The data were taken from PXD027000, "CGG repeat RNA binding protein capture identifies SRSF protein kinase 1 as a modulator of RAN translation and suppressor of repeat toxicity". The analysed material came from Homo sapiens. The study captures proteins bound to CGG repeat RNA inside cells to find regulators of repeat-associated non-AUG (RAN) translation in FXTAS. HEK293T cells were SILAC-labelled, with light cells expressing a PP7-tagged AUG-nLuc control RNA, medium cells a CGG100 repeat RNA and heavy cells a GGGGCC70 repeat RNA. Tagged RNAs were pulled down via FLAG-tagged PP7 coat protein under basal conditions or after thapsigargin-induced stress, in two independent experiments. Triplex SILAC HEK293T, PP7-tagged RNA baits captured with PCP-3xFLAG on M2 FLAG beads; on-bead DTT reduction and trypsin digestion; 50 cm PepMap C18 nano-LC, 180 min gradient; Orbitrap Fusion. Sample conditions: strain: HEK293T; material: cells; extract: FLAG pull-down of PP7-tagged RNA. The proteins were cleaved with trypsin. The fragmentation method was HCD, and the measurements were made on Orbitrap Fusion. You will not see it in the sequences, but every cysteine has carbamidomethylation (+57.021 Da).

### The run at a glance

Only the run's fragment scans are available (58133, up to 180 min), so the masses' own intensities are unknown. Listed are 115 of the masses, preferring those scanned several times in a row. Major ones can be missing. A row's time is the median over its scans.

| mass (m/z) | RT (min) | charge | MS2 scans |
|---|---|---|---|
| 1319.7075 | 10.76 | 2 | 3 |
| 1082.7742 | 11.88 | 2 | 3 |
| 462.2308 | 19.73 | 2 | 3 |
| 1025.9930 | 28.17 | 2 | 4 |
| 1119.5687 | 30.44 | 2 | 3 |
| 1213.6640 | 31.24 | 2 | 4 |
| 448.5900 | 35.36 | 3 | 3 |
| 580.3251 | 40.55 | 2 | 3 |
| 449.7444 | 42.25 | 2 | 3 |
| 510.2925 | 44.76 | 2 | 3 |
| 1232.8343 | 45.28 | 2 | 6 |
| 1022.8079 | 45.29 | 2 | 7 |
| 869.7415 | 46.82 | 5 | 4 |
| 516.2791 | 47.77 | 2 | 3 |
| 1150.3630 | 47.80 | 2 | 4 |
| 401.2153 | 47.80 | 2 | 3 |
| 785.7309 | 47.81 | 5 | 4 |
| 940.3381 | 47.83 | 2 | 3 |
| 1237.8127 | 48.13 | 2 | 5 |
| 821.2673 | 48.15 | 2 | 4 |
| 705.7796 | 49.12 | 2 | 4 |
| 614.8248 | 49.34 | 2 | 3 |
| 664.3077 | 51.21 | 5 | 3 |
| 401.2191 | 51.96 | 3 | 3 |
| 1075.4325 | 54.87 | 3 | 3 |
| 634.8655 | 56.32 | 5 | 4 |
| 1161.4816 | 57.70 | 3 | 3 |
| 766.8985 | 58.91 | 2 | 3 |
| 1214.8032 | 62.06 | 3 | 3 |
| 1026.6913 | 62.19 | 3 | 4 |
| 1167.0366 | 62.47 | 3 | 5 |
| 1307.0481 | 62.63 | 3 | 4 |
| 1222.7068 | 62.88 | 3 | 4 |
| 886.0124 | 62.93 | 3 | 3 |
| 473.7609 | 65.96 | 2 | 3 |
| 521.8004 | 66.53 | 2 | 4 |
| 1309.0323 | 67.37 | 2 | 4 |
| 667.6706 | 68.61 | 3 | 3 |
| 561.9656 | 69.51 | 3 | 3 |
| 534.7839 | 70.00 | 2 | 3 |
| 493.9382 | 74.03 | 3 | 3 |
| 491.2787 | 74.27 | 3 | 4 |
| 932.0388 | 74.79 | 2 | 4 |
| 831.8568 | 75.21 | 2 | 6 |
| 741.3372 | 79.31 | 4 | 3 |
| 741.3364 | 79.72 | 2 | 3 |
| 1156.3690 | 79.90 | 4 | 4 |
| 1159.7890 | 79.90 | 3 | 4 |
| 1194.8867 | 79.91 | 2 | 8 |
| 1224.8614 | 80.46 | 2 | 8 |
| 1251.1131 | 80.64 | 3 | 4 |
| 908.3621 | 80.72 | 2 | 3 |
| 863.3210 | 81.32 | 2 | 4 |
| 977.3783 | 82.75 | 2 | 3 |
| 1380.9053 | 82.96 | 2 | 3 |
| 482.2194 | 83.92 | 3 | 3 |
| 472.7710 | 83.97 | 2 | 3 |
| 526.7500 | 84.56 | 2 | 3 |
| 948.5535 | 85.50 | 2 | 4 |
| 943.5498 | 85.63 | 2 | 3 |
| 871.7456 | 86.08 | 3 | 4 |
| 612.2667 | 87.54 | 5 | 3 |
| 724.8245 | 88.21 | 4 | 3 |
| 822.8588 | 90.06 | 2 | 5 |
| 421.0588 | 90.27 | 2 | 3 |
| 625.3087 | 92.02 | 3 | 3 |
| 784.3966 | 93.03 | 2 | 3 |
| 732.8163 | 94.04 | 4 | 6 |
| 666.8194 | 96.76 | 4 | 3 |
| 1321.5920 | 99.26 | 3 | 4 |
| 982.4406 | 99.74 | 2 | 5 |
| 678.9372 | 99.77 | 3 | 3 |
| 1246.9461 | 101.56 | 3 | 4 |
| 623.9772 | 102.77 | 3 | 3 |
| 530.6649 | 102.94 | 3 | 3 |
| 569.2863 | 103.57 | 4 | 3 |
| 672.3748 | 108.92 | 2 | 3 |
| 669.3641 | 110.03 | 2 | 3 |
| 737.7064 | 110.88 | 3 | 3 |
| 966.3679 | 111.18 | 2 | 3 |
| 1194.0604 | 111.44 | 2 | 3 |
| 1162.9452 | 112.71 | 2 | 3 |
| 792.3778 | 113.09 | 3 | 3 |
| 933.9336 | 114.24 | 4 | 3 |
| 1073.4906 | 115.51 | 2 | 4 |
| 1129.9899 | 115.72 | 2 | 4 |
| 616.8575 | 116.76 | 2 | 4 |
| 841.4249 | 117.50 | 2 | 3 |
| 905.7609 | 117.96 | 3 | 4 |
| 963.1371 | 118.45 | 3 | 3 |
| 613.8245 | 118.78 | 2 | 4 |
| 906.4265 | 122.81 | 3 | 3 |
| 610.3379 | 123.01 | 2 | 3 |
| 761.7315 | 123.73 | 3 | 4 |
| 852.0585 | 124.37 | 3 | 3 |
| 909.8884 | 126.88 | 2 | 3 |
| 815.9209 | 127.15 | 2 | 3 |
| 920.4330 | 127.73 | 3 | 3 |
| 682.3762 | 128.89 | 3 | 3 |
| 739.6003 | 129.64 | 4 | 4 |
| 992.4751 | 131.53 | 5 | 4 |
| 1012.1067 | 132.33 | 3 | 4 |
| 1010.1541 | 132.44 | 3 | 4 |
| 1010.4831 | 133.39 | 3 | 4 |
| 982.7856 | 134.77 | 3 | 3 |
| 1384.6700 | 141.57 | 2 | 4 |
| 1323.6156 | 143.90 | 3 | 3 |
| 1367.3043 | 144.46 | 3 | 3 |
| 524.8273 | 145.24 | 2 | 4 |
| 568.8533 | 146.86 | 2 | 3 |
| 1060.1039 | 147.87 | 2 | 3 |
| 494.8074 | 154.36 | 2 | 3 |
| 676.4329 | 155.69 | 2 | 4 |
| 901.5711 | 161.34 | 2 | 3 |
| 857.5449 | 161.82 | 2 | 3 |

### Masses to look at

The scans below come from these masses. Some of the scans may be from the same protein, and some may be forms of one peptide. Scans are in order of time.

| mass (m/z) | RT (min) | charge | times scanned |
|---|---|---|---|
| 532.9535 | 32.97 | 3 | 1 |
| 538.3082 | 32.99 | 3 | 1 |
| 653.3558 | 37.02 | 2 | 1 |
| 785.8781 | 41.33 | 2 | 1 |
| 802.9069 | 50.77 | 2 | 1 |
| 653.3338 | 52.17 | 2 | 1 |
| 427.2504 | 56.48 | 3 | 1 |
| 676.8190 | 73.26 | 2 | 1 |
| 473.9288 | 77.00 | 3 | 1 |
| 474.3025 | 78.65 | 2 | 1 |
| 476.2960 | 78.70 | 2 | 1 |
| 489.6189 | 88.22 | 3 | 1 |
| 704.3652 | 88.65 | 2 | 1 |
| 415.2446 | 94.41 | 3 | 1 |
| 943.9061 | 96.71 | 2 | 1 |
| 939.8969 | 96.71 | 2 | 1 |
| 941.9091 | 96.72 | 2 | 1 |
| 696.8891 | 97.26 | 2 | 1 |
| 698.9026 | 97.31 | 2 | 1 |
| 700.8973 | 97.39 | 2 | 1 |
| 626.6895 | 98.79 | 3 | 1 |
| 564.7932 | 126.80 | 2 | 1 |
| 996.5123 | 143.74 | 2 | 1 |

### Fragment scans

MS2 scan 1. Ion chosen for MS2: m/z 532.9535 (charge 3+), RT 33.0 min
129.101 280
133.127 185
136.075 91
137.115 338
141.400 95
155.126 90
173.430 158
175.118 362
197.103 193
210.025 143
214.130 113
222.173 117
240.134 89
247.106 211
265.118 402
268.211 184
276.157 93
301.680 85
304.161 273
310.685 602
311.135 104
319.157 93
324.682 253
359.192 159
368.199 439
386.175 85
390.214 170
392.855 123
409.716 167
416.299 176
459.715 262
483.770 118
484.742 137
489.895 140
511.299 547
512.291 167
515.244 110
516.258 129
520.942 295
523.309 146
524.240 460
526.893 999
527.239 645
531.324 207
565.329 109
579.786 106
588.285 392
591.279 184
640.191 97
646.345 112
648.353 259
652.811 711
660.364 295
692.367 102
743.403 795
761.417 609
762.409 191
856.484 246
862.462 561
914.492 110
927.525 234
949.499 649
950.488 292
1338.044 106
Ion assignments: y1+ +R = 175.118, y3+ +LK = 416.299, y4+ +D = 531.324, y5+ +E = 660.364, y6+ +T = 761.417, y7+ +T = 862.462, y8+ +S = 949.499, y12++ = 692.367, b2+ +GR = 214.130, b5+ +PIS = 511.299, b6+ +H = 648.353, b6++ = 324.682, b7++ +S = 368.199, b11++ = 591.279, y6-H2O+ = 743.403, b2-NH3+ = 197.103, b7-H2O++ = 359.192, b8-H2O++ = 409.716
Possible identities: {"GRPISHSTTEDLKR": 0.99}
From: ESF1 homolog (ESF1, Q9H501)

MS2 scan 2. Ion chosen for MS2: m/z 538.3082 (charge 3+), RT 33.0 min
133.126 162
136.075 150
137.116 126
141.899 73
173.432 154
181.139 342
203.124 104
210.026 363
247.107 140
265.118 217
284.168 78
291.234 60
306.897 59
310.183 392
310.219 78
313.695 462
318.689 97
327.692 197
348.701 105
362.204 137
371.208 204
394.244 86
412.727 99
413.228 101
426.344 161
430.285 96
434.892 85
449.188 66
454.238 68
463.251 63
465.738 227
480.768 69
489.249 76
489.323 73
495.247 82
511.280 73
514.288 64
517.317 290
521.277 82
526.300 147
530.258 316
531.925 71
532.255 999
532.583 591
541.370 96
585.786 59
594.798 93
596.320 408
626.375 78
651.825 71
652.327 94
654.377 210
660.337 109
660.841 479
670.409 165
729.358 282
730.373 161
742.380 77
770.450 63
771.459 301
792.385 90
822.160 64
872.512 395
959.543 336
Ion assignments: y1+ +R(+6) = 181.139, y3+ +LK(+4) = 426.344, y4+ +D = 541.370, y5+ +E = 670.409, y6+ +T = 771.459, y7+ +T = 872.512, y8+ +S = 959.543, b4+ = 430.285, b5+ +S = 517.317, b6+ +H = 654.377, b6++ = 327.692, b7++ +S = 371.208, b2-NH3+ = 203.124, b6-H2O++ = 318.689, b7-H2O++ = 362.204, b8-H2O++ = 412.727, b9-H2O++ = 463.251, a5+ = 489.323, b8-H2O++ 13C = 413.228
Possible identities: {"GR(+6)PISHSTTEDLK(+4)R(+6)": 0.99}
From: ESF1 homolog (ESF1, Q9H501)

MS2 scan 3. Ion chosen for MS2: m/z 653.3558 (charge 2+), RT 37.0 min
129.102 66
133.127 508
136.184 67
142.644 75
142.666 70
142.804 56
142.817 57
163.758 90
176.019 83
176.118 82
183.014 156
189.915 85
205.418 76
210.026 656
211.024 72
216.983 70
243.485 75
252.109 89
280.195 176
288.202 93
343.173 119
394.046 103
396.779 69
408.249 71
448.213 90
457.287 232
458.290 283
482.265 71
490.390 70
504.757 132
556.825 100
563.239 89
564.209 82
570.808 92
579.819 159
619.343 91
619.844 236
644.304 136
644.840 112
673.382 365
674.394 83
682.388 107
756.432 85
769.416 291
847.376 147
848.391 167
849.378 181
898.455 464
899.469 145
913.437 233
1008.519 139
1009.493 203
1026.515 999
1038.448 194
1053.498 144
Ion assignments: y4+ = 482.265, y6+ +TV = 682.388, y7+ +S = 769.416, y8+ +E = 898.455, y9+ +Q = 1026.515, y10++ +K(+4) = 579.819, b2+ +FK(+4) = 280.195, b3+ +Q = 408.249, y9-H2O+ = 1008.519, y9-NH3+ = 1009.493, y9-H2O++ = 504.757, y10-H2O++ = 570.808, p-NH3++ = 644.840
Possible identities: {"FK(+4)QESTVATER(+6)": 0.99}
From: Pinin (PNN, Q9H307)

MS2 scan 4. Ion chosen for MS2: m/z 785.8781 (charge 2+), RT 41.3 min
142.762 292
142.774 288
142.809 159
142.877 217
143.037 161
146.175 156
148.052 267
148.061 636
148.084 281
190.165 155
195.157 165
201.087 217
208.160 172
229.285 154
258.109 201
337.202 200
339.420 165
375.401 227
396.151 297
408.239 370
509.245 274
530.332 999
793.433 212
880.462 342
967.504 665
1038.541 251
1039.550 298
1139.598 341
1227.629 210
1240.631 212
Ion assignments: y2+ +GK(+4) = 208.160, y3+ +E = 337.202, y4+ +A = 408.239, y8+ = 793.433, y9+ +S = 880.462, y10+ +S = 967.504, y11+ +A = 1038.541, y12+ +T = 1139.598, b2+ +AE = 201.087, b3+ +G = 258.109, y11+ 13C = 1039.550
Possible identities: {"AEGSSTASSGSQLAEGK(+4)": 0.99}
From: Constitutive coactivator of PPAR-gamma-like protein 1 (FAM120A, Q9NZB2)

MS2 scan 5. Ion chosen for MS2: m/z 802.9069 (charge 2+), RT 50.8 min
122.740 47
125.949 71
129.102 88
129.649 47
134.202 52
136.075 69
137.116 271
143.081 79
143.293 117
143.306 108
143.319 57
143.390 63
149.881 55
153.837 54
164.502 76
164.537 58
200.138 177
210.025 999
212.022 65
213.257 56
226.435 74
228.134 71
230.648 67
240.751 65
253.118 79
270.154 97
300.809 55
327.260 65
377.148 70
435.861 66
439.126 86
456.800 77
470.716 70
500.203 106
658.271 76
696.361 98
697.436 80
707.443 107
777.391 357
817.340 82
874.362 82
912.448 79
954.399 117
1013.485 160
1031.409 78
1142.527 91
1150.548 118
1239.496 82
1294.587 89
Ion assignments: y6+ = 696.361, y8+ +TD = 912.448, y9+ +T = 1013.485, y10+ +H = 1150.548, b2+ +NI = 228.134, b7-NH3+ = 777.391, a2+ = 200.138
Possible identities: {"NIVQHTTDSSLEEK(+4)": 0.75}
From: ESF1 homolog (ESF1, Q9H501), if the peptide is right

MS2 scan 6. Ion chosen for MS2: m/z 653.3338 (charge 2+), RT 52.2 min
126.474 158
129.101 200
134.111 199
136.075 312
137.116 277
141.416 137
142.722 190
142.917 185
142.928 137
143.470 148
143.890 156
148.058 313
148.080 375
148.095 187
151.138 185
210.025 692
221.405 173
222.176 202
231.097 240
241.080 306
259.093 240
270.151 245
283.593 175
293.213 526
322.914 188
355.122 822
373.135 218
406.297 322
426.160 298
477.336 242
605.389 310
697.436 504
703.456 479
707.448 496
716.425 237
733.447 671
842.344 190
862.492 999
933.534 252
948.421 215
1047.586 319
Ion assignments: y1+ +K(+4) = 151.138, y2+ +A = 222.176, y3+ +A = 293.213, y4+ +L = 406.297, y5+ +A = 477.336, y6+ +Q = 605.389, y7+ +Q = 733.447, y8+ +E = 862.492, y9+ +A = 933.534, y10+ +N = 1047.586, b2+ +EE = 259.093, b3+ +N = 373.135, y1-NH3+ = 134.111, y7-NH3+ = 716.425, b2-H2O+ = 241.080, b3-H2O+ = 355.122, b4-H2O+ = 426.160, a2+ = 231.097
Possible identities: {"EENAEQQALAAK(+4)": 0.99}
From: Structural maintenance of chromosomes protein 3 (SMC3, Q9UQE7)

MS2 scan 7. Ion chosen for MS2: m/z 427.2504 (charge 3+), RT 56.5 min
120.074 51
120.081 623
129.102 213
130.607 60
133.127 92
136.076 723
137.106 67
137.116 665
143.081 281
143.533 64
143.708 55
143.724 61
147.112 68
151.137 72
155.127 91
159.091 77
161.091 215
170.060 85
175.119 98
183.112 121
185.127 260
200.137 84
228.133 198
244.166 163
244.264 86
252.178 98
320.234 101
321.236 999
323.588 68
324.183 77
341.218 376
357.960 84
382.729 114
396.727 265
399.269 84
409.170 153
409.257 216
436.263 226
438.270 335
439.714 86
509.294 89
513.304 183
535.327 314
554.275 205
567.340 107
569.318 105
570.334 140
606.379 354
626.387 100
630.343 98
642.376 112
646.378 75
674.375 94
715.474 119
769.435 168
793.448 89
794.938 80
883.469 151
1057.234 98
Ion assignments: y1+ +R(+10) = 185.127, y2+ +K(+8) = 321.236, y3+ +D = 436.263, y4+ +V = 535.327, y5+ +A = 606.379, y6+ +Y = 769.435, y7+ +N = 883.469, b5+ = 674.375, a5+ = 646.378, F immonium = 120.081, Y immonium = 136.076
Possible identities: {"FK(+8)LNYAVDK(+8)R(+10)": 0.99}
From: ESF1 homolog (ESF1, Q9H501)

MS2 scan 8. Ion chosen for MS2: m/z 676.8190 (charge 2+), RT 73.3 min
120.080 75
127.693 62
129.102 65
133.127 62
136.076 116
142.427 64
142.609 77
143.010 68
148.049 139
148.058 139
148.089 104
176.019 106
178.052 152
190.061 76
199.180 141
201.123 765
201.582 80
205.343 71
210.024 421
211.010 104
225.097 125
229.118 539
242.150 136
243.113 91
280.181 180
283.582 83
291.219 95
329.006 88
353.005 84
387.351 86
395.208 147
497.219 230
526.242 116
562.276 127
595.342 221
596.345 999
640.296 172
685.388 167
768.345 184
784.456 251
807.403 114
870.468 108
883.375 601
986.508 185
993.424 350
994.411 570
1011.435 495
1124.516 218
Ion assignments: y2+ +EK(+4) = 280.181, y3+ +D = 395.208, y4+ +M = 526.242, y5+ +N = 640.296, y6+ +Q = 768.345, y7+ +D = 883.375, y8+ +Q = 1011.435, y9+ +I = 1124.516, b2+ +DL = 229.118, y1-H2O+ = 133.127, y8-H2O+ = 993.424, y8-NH3+ = 994.411, y8-H2O++ = 497.219, a2+ = 201.123, internal IQ = 242.150
Possible identities: {"DLIQDQNMDEK(+4)": 0.99}
From: Pinin (PNN, Q9H307)

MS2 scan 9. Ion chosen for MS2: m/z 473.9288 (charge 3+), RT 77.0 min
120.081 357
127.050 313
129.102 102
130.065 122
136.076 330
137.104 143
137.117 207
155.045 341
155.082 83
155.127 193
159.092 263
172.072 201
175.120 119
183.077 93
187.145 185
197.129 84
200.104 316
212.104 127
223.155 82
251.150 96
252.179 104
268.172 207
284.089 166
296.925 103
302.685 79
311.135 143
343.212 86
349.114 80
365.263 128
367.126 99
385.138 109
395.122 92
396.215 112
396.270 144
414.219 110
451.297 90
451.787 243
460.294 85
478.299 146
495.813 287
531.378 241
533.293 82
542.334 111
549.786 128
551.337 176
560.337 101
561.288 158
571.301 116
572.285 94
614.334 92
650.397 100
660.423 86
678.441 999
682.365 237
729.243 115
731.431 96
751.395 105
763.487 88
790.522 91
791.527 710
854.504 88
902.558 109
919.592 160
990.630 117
Ion assignments: y1+ +K(+8) = 155.127, y3+ +PL = 365.263, y4+ +R(+10) = 531.378, y5+ +F = 678.441, y6+ +I = 791.527, y6++ = 396.270, y7+ +Q = 919.592, y7++ = 460.294, y8+ +A = 990.630, y8++ = 495.813, y9++ +E = 560.337, b2+ +GN = 172.072, y1-H2O+ = 137.117, y7-NH3+ = 902.558, y7-NH3++ = 451.787, y9-H2O++ = 551.337, b2-NH3+ = 155.045, b3-NH3+ = 284.089, internal AQ = 200.104, F immonium = 120.081
Possible identities: {"GNEEAQIFR(+10)PLK(+8)": 0.99}
From: 116 kDa U5 small nuclear ribonucleoprotein component (EFTUD2, Q15029)

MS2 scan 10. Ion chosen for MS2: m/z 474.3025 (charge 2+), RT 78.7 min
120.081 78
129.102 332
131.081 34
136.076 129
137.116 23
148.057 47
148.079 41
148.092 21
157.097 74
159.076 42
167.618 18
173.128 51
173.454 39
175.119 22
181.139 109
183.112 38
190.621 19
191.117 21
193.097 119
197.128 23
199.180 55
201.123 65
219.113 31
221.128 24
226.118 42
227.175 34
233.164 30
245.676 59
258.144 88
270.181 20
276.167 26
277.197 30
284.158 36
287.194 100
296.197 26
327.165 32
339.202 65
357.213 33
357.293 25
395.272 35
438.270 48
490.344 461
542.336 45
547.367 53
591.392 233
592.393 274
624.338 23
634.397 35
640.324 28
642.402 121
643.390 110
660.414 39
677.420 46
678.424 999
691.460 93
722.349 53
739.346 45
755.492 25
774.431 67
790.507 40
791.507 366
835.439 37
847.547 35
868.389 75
Ion assignments: y1+ +R(+6) = 181.139, y4+ +PVI = 490.344, y4++ = 245.676, y5+ +T = 591.392, y5++ = 296.197, y6+ +S = 678.424, y7+ +I = 791.507, b2+ +GV = 157.097, b3+ +I = 270.181, b4+ +S = 357.213, y2-NH3+ = 277.197, y5-H2O++ = 287.194, y6-H2O+ = 660.414, b4-H2O+ = 339.202, a2+ = 129.102, internal IS-CO = 173.128, internal IS-H2O = 183.112, internal PV = 197.128, internal IS = 201.123
Possible identities: {"GVISTPVIR(+6)": 0.99}
From: Constitutive coactivator of PPAR-gamma-like protein 1 (FAM120A, Q9NZB2)

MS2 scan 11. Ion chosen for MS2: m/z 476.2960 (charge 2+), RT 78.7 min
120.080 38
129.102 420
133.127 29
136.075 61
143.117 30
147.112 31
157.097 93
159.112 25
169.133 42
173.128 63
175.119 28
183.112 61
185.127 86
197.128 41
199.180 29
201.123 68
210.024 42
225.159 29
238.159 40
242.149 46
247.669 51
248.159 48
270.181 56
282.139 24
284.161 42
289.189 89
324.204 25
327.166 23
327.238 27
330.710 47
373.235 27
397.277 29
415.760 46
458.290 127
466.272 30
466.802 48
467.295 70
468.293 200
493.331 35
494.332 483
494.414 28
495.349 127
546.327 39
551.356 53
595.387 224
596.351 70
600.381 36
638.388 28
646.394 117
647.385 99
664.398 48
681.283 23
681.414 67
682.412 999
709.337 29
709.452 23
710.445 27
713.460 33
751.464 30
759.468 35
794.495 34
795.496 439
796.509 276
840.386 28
Relative to scan 10, this peptide measures about 3.99 Da heavier. Recurring here: scan 10's b2+ and b3+. Moved by the same mass, divided by the ion's charge: scan 10's y1+ to 185.127, y4+ to 494.332, y4++ to 247.669, y6+ to 682.412, y7+ to 795.496.
Ion assignments: y1+ +R(+10) = 185.127, y3+ +VI = 397.277, y4+ +P = 494.332, y4++ = 247.669, y6+ +ST = 682.412, y7+ +I = 795.496, b2+ +GV = 157.097, b3+ +I = 270.181, y5-H2O++ = 289.189, y6-H2O+ = 664.398, a2+ = 129.102, p-H2O++ = 467.295, internal PV-CO = 169.133, internal IS-CO = 173.128, internal IS-H2O = 183.112, internal PV = 197.128, internal IS = 201.123
Possible identities: {"GVISTPVIR(+10)": 0.99}
From: Constitutive coactivator of PPAR-gamma-like protein 1 (FAM120A, Q9NZB2)

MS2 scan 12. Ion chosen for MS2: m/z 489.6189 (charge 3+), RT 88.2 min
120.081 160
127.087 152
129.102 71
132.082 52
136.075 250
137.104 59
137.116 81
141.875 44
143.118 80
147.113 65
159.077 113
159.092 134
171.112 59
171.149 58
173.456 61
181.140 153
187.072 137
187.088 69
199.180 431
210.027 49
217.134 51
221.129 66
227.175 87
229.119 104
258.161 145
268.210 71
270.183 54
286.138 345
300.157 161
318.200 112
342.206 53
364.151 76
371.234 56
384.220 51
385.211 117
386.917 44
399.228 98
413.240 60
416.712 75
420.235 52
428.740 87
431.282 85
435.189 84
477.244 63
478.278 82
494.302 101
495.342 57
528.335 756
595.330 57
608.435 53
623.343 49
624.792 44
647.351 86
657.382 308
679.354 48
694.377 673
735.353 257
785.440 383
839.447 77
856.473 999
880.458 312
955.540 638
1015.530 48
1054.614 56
Ion assignments: y1+ +R(+6) = 181.140, y2+ +H = 318.200, y3+ +L = 431.282, y4+ +P = 528.335, y5+ +E = 657.382, y6+ +Q = 785.440, y7+ +A = 856.473, y7++ = 428.740, y8+ +V = 955.540, y8++ = 478.278, y9+ +V = 1054.614, b2+ +IL = 227.175, b3+ +D = 342.206, b4+ +A = 413.240, y6-H2O++ = 384.220, y7-NH3+ = 839.447, y7-NH3++ = 420.235, b5-H2O+ = 494.302, a2+ = 199.180, internal AV-CO = 143.118, internal DA-CO = 159.077, internal AV = 171.112, internal DA = 187.072, internal LD = 229.119, internal AVV = 270.183, internal DAV = 286.138, internal LDA = 300.157, internal DAVV = 385.211, internal EPLH = 477.244
Possible identities: {"ILDAVVAQEPLHR(+6)": 0.99}
From: 116 kDa U5 small nuclear ribonucleoprotein component (EFTUD2, Q15029)

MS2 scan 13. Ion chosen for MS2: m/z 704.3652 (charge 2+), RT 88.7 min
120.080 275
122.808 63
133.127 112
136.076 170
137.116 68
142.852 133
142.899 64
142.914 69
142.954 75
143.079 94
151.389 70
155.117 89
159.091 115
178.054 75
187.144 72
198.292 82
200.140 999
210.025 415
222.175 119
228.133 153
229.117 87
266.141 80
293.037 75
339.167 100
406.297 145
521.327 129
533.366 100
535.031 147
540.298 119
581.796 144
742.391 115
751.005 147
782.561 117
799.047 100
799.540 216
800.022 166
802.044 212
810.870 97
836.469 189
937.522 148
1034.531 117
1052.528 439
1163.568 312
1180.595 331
Ion assignments: y2+ +AK(+4) = 222.175, y4+ +AI = 406.297, y5+ +D = 521.327, y8+ +SDL = 836.469, y9+ +T = 937.522, y10+ +D = 1052.528, y11+ +Q = 1180.595, b2+ +NI = 228.133, y1-H2O+ = 133.127, y10-H2O+ = 1034.531, y11-NH3+ = 1163.568, y11-H2O++ = 581.796, b3-NH3+ = 339.167, a2+ = 200.140, internal DL = 229.117
Possible identities: {"NIQDTSDLDAIAK(+4)": 0.99}
From: Constitutive coactivator of PPAR-gamma-like protein 1 (FAM120A, Q9NZB2)

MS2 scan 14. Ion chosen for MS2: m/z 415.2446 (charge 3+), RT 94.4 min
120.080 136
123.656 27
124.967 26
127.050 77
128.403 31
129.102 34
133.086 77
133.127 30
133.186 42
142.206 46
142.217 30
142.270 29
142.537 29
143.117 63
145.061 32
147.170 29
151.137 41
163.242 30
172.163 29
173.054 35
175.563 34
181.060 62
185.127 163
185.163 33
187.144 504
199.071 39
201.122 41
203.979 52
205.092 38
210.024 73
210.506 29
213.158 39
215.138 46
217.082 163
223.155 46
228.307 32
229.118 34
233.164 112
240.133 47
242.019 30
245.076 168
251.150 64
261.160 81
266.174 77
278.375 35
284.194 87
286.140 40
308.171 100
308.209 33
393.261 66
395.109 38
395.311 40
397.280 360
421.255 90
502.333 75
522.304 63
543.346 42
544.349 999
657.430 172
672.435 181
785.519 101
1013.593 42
Ion assignments: y1+ +K(+4) = 151.137, y5++ = 308.209, y6+ +G = 672.435, y7+ +L = 785.519, y7++ = 393.261, b2+ +TL = 215.138, y1-H2O+ = 133.127, a2+ = 187.144
Possible identities: {"TLDELGIHLTK(+4)": 0.85}
From: 116 kDa U5 small nuclear ribonucleoprotein component (EFTUD2, Q15029)

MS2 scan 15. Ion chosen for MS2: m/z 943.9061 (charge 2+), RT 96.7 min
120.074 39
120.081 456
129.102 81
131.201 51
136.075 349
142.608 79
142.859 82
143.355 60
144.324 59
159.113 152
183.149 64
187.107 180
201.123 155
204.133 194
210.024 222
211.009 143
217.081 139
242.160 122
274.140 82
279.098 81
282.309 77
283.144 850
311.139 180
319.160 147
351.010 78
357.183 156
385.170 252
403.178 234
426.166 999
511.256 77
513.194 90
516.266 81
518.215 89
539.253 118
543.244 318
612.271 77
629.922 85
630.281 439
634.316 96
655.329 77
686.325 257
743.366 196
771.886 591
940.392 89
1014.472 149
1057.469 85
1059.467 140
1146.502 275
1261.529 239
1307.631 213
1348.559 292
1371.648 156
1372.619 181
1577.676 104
Ion assignments: y2+ +SK(+8) = 242.160, y3+ +D = 357.183, y5+ +GE = 543.244, y6+ +S = 630.281, y7+ +L = 743.366, y10+ +DSN = 1059.467, y11+ +S = 1146.502, y12+ +D = 1261.529, y13+ +S = 1348.559, b2+ +FY = 311.139, b3+ +D = 426.166, b4+ +L = 539.253, y6-H2O+ = 612.271, a2+ = 283.144, a4+ = 511.256, internal LS = 201.123, internal YD = 279.098, F immonium = 120.081, Y immonium = 136.075
Possible identities: {"FYDLSDSDSNLSGEDSK(+8)": 0.99}
From: ESF1 homolog (ESF1, Q9H501)

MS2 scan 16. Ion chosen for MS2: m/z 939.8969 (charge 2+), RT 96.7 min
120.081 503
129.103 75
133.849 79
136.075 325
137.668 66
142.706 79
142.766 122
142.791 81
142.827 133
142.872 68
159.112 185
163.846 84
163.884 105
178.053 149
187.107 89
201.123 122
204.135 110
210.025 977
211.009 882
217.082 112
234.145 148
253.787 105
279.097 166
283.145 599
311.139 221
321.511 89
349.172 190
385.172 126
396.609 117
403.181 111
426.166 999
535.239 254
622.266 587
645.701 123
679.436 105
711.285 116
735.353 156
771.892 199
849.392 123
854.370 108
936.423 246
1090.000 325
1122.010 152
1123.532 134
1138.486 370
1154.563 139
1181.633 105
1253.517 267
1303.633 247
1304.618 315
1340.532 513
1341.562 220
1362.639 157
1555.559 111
Compared with scan 15, this peptide measures about 8.02 Da lighter. Recurring here: scan 15's b2+ and b3+. Moved by the same mass: that scan's y2+ to 234.145, y3+ to 349.172, y5+ to 535.239, y6+ to 622.266, y7+ to 735.353.
Ion assignments: y2+ +SK = 234.145, y3+ +D = 349.172, y5+ +GE = 535.239, y6+ +S = 622.266, y7+ +L = 735.353, y8+ +N = 849.392, y9+ +S = 936.423, y11+ +SD = 1138.486, y12+ +D = 1253.517, y13+ +S = 1340.532, b2+ +FY = 311.139, b3+ +D = 426.166, y1-H2O+ = 129.103, a2+ = 283.145, internal LS = 201.123, internal YD = 279.097, internal LSDS = 403.181, F immonium = 120.081, Y immonium = 136.075
Possible identities: {"FYDLSDSDSNLSGEDSK": 0.99}
From: ESF1 homolog (ESF1, Q9H501)

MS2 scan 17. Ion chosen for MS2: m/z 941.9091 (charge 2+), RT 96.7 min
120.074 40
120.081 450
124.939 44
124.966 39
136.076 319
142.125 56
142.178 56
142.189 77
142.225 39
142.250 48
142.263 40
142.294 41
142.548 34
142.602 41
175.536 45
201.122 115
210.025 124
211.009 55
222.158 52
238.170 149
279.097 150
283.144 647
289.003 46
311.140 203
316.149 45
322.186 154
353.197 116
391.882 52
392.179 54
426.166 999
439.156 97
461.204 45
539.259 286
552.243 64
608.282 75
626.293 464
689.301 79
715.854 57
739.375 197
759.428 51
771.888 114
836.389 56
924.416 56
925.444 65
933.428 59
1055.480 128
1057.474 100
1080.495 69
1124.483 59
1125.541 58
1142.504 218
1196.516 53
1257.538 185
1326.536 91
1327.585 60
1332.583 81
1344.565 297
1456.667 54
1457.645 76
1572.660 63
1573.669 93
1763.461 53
Relative to scan 16, the neutral mass is about 4.02 Da heavier. The peaks in common include that scan's b2+ and b3+. Moved by the same mass: that scan's y2+ to 238.170, y3+ to 353.197, y7+ to 739.375, y11+ to 1142.504.
Ion assignments: y2+ +SK(+4) = 238.170, y3+ +D = 353.197, y7+ = 739.375, y10+ +DSN = 1055.480, y11+ +S = 1142.504, y14+ +LSD = 1457.645, y15+ +D = 1572.660, b2+ +FY = 311.140, b3+ +D = 426.166, b4+ +L = 539.259, b5+ +S = 626.293, b11+ = 1257.538, b12+ +S = 1344.565, y8-NH3+ = 836.389, y11-H2O+ = 1124.483, b5-H2O+ = 608.282, b12-H2O+ = 1326.536, a2+ = 283.144, internal LS = 201.122, internal YD = 279.097, internal DLS = 316.149, internal YDL = 392.179, F immonium = 120.081, Y immonium = 136.076, y15+ 13C = 1573.669
Possible identities: {"FYDLSDSDSNLSGEDSK(+4)": 0.99}
From: ESF1 homolog (ESF1, Q9H501)

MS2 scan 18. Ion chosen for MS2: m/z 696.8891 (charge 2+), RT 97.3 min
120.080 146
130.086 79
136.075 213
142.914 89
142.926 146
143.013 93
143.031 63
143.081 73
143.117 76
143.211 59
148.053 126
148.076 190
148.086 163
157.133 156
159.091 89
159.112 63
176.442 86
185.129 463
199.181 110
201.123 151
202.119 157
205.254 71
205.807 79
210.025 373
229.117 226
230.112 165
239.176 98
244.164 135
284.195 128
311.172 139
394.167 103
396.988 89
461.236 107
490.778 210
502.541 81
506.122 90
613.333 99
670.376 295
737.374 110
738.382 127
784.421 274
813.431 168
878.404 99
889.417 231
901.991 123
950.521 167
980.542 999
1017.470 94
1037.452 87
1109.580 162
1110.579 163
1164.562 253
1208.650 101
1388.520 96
Ion assignments: y2+ +PK = 244.164, y6+ = 670.376, y7+ +N = 784.421, y9+ +PV = 980.542, y9++ = 490.778, y10+ +E = 1109.580, y11+ +V = 1208.650, b2+ +IA = 185.129, b3+ +V = 284.195, y1-NH3+ = 130.086, a2+ = 157.133, internal PVN = 311.172, y10+ 13C = 1110.579
Possible identities: {"IAVEPVNPSELPK": 0.99}
From: 116 kDa U5 small nuclear ribonucleoprotein component (EFTUD2, Q15029)

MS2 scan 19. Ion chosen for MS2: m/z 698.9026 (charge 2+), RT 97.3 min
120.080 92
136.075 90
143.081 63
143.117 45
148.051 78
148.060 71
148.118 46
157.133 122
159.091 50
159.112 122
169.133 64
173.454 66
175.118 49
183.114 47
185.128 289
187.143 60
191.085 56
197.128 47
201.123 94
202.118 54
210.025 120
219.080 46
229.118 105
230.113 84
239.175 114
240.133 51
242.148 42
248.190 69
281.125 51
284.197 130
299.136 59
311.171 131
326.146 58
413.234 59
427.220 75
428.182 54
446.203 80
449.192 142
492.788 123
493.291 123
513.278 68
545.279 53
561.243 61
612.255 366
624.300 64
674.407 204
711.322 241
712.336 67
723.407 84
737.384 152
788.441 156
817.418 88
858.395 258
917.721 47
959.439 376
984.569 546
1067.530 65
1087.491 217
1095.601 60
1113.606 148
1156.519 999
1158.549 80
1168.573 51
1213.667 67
Against scan 18, the neutral mass is about 4.03 Da heavier. The peaks in common include that scan's b2+ and b3+. Moved by the same mass, divided by the ion's charge: that scan's y2+ to 248.190, y6+ to 674.407, y7+ to 788.441, y9+ to 984.569, y9++ to 492.788.
Ion assignments: y2+ +PK(+4) = 248.190, y6+ = 674.407, y7+ +N = 788.441, y9+ +PV = 984.569, y9++ = 492.788, y10+ +E = 1113.606, b2+ +IA = 185.128, b3+ +V = 284.197, b4+ +E = 413.234, b7+ +PVN = 723.407, y10-H2O+ = 1095.601, a2+ = 157.133, internal NPS-H2O = 281.125, internal NPS = 299.136, internal PVN = 311.171, internal PSEL = 427.220, internal PVNPSE = 624.300, y9++ 13C = 493.291
Possible identities: {"IAVEPVNPSELPK(+4)": 0.99}
From: 116 kDa U5 small nuclear ribonucleoprotein component (EFTUD2, Q15029)

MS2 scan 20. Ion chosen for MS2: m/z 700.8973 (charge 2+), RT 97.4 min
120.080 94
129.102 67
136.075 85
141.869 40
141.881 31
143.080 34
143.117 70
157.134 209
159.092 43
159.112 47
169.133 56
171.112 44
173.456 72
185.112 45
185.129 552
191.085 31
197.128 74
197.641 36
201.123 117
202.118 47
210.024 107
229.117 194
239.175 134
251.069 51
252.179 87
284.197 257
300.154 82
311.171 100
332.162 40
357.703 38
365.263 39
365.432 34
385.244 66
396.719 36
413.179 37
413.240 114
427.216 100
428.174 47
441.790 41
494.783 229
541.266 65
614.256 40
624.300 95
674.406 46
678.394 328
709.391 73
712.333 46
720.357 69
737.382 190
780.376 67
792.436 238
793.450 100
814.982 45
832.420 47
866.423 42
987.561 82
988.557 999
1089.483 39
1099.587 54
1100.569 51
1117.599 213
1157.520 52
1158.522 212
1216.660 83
Compared with scan 18, the neutral mass is about 8.02 Da heavier. The peaks in common include that scan's b2+ and b3+. Moved by the same mass, divided by the ion's charge: scan 18's y2+ to 252.179, y6+ to 678.394, y7+ to 792.436, y9+ to 988.557, y9++ to 494.783.
Ion assignments: y2+ +PK(+8) = 252.179, y3+ +L = 365.263, y6+ +PSE = 678.394, y7+ +N = 792.436, y7++ = 396.719, y9+ +PV = 988.557, y9++ = 494.783, y10+ +E = 1117.599, y11+ +V = 1216.660, b2+ +IA = 185.129, b3+ +V = 284.197, b4+ +E = 413.240, y10-H2O+ = 1099.587, y10-NH3+ = 1100.569, a2+ = 157.134, a4+ = 385.244, internal AV-CO = 143.117, internal PV-CO = 169.133, internal AV = 171.112, internal PV = 197.128, internal VE-CO = 201.123, internal VE = 229.117, internal AVE = 300.154, internal PVN = 311.171, internal PSEL = 427.216, internal PVNPSE = 624.300
Possible identities: {"IAVEPVNPSELPK(+8)": 0.99}
From: 116 kDa U5 small nuclear ribonucleoprotein component (EFTUD2, Q15029)

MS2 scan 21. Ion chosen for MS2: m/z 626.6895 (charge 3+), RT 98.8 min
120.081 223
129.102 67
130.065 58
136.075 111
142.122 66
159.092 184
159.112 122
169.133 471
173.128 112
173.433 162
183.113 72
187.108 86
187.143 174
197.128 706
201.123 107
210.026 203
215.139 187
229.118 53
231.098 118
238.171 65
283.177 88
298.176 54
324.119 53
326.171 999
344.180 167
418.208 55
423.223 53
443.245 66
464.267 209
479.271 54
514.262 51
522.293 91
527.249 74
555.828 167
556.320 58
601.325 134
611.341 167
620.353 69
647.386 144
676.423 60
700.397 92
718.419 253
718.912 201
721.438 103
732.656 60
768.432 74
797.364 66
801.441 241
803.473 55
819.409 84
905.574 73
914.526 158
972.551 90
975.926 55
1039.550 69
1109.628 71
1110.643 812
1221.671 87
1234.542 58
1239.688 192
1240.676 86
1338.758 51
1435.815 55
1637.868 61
Ion assignments: y2+ +SK(+4) = 238.171, y4+ +PE = 464.267, y5+ +H = 601.325, y6+ +V = 700.397, y7+ +T = 801.441, y8+ +L = 914.526, y10+ +PV = 1110.643, y10++ = 555.828, y11+ +E = 1239.688, y11++ = 620.353, y12+ +V = 1338.758, y13+ +P = 1435.815, y13++ = 718.419, b2+ +LT = 215.139, b3+ +E = 344.180, b4+ +V = 443.245, y11-H2O+ = 1221.671, y11-H2O++ = 611.341, b2-H2O+ = 197.128, b3-H2O+ = 326.171, b5-H2O+ = 522.293, a2+ = 187.143, internal TV-CO = 173.128, internal TV-H2O = 183.113, internal TV = 201.123, internal EV = 229.118, internal TE = 231.098, internal PVEP = 423.223, internal PVLTVH = 647.386
Possible identities: {"LTEVPVEPVLTVHPESK(+4)": 0.99}
From: Pinin (PNN, Q9H307)

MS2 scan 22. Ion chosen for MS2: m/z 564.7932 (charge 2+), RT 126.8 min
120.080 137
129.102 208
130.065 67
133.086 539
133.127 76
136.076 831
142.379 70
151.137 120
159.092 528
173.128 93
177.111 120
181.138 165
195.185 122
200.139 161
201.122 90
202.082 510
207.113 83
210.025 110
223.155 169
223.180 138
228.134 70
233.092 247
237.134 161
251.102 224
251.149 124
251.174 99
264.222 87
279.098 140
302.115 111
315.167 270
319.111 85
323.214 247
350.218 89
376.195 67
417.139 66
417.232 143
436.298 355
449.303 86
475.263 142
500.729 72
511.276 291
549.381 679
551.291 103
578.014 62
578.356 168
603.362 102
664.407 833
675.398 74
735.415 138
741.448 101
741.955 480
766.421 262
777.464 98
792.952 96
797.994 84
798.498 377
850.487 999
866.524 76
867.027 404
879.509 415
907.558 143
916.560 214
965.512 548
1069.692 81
Ion assignments: y1+ +R(+6) = 181.138, y3+ +AA = 323.214, y4+ +L = 436.298, y5+ +L = 549.381, y6+ +D = 664.407, y7+ +W = 850.487, y8+ +D = 965.512, b2+ +YD = 279.098, y7-NH3++ = 417.232, a2+ = 251.102, internal DW = 302.115, internal DWD = 417.139, Y immonium = 136.076, W immonium = 159.092
Possible identities: {"YDWDLLAAR(+6)": 0.99}
From: 116 kDa U5 small nuclear ribonucleoprotein component (EFTUD2, Q15029)

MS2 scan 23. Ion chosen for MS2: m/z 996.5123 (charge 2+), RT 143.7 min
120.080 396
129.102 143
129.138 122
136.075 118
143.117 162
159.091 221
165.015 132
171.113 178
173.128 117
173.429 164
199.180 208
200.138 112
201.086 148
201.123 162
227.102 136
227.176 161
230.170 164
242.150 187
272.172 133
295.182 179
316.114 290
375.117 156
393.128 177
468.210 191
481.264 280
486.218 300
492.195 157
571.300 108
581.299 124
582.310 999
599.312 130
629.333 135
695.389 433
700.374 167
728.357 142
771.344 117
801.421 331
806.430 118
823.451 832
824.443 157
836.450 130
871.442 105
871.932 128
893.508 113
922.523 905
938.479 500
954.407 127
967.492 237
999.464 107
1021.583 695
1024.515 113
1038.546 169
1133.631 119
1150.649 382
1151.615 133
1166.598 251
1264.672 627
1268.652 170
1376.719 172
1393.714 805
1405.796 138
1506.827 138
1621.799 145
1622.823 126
Ion assignments: y2+ +NR(+6) = 295.182, y3+ +W = 481.264, y4+ +T = 582.310, y5+ +I = 695.389, y6+ +Q = 823.451, y7+ +V = 922.523, y8+ +V = 1021.583, y9+ +E = 1150.649, y10+ +N = 1264.672, y11+ +E = 1393.714, y12+ +I = 1506.827, b2+ +GL = 171.113, b3+ +A = 242.150, b5+ +ED = 486.218, b6+ +I = 599.312, b7+ +E = 728.357, y6-NH3+ = 806.430, b5-H2O+ = 468.210, b6-H2O+ = 581.299, b9-NH3+ = 954.407, a2+ = 143.117, internal AE = 201.086, internal AED = 316.114, W immonium = 159.091
Possible identities: {"GLAEDIENEVVQITWNR(+6)": 0.99}
From: 116 kDa U5 small nuclear ribonucleoprotein component (EFTUD2, Q15029)

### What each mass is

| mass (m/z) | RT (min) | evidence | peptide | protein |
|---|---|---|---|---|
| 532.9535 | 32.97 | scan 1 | GRPISHSTTEDLKR | ESF1 |
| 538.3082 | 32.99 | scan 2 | GR(+6)PISHSTTEDLK(+4)R(+6) | ESF1 |
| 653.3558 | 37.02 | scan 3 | FK(+4)QESTVATER(+6) | PNN |
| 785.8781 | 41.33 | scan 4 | AEGSSTASSGSQLAEGK(+4) | FAM120A |
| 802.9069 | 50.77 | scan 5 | NIVQHTTDSSLEEK(+4) (uncertain) | ESF1, if the peptide is right |
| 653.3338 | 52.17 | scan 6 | EENAEQQALAAK(+4) | SMC3 |
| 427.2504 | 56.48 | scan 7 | FK(+8)LNYAVDK(+8)R(+10) | ESF1 |
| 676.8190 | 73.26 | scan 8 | DLIQDQNMDEK(+4) | PNN |
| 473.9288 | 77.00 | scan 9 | GNEEAQIFR(+10)PLK(+8) | EFTUD2 |
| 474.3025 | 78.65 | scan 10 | GVISTPVIR(+6) | FAM120A |
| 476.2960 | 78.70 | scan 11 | GVISTPVIR(+10) | FAM120A |
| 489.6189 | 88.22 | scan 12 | ILDAVVAQEPLHR(+6) | EFTUD2 |
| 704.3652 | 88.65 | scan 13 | NIQDTSDLDAIAK(+4) | FAM120A |
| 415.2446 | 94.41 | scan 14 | TLDELGIHLTK(+4) | EFTUD2 |
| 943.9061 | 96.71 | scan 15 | FYDLSDSDSNLSGEDSK(+8) | ESF1 |
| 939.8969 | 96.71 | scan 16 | FYDLSDSDSNLSGEDSK | ESF1 |
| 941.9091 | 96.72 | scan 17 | FYDLSDSDSNLSGEDSK(+4) | ESF1 |
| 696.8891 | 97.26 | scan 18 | IAVEPVNPSELPK | EFTUD2 |
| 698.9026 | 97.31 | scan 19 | IAVEPVNPSELPK(+4) | EFTUD2 |
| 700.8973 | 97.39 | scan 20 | IAVEPVNPSELPK(+8) | EFTUD2 |
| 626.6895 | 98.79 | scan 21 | LTEVPVEPVLTVHPESK(+4) | PNN |
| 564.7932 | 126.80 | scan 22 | YDWDLLAAR(+6) | EFTUD2 |
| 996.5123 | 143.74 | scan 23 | GLAEDIENEVVQITWNR(+6) | EFTUD2 |

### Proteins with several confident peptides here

- Scans 1, 2, 7, 15, 16 and 17: 3 peptides of ESF1 homolog (ESF1, Q9H501). These scans cover residues 47-87 of its 851 residues. Scan 5 may belong here too.
- Scans 3, 8 and 21: 3 peptides of Pinin (PNN, Q9H307). These scans cover residues 127-137, 156-166 and 537-553 of its 717 residues.
- Scans 4, 10, 11 and 13: 3 peptides of Constitutive coactivator of PPAR-gamma-like protein 1 (FAM120A, Q9NZB2). These scans cover residues 292-304, 503-519 and 987-995 of its 1118 residues.
- Scans 9, 12, 14, 18, 19, 20, 22 and 23: 6 peptides of 116 kDa U5 small nuclear ribonucleoprotein component (EFTUD2, Q15029). These scans cover residues 395-405, 570-581, 590-602, 695-711, 722-730 and 791-803 of its 972 residues.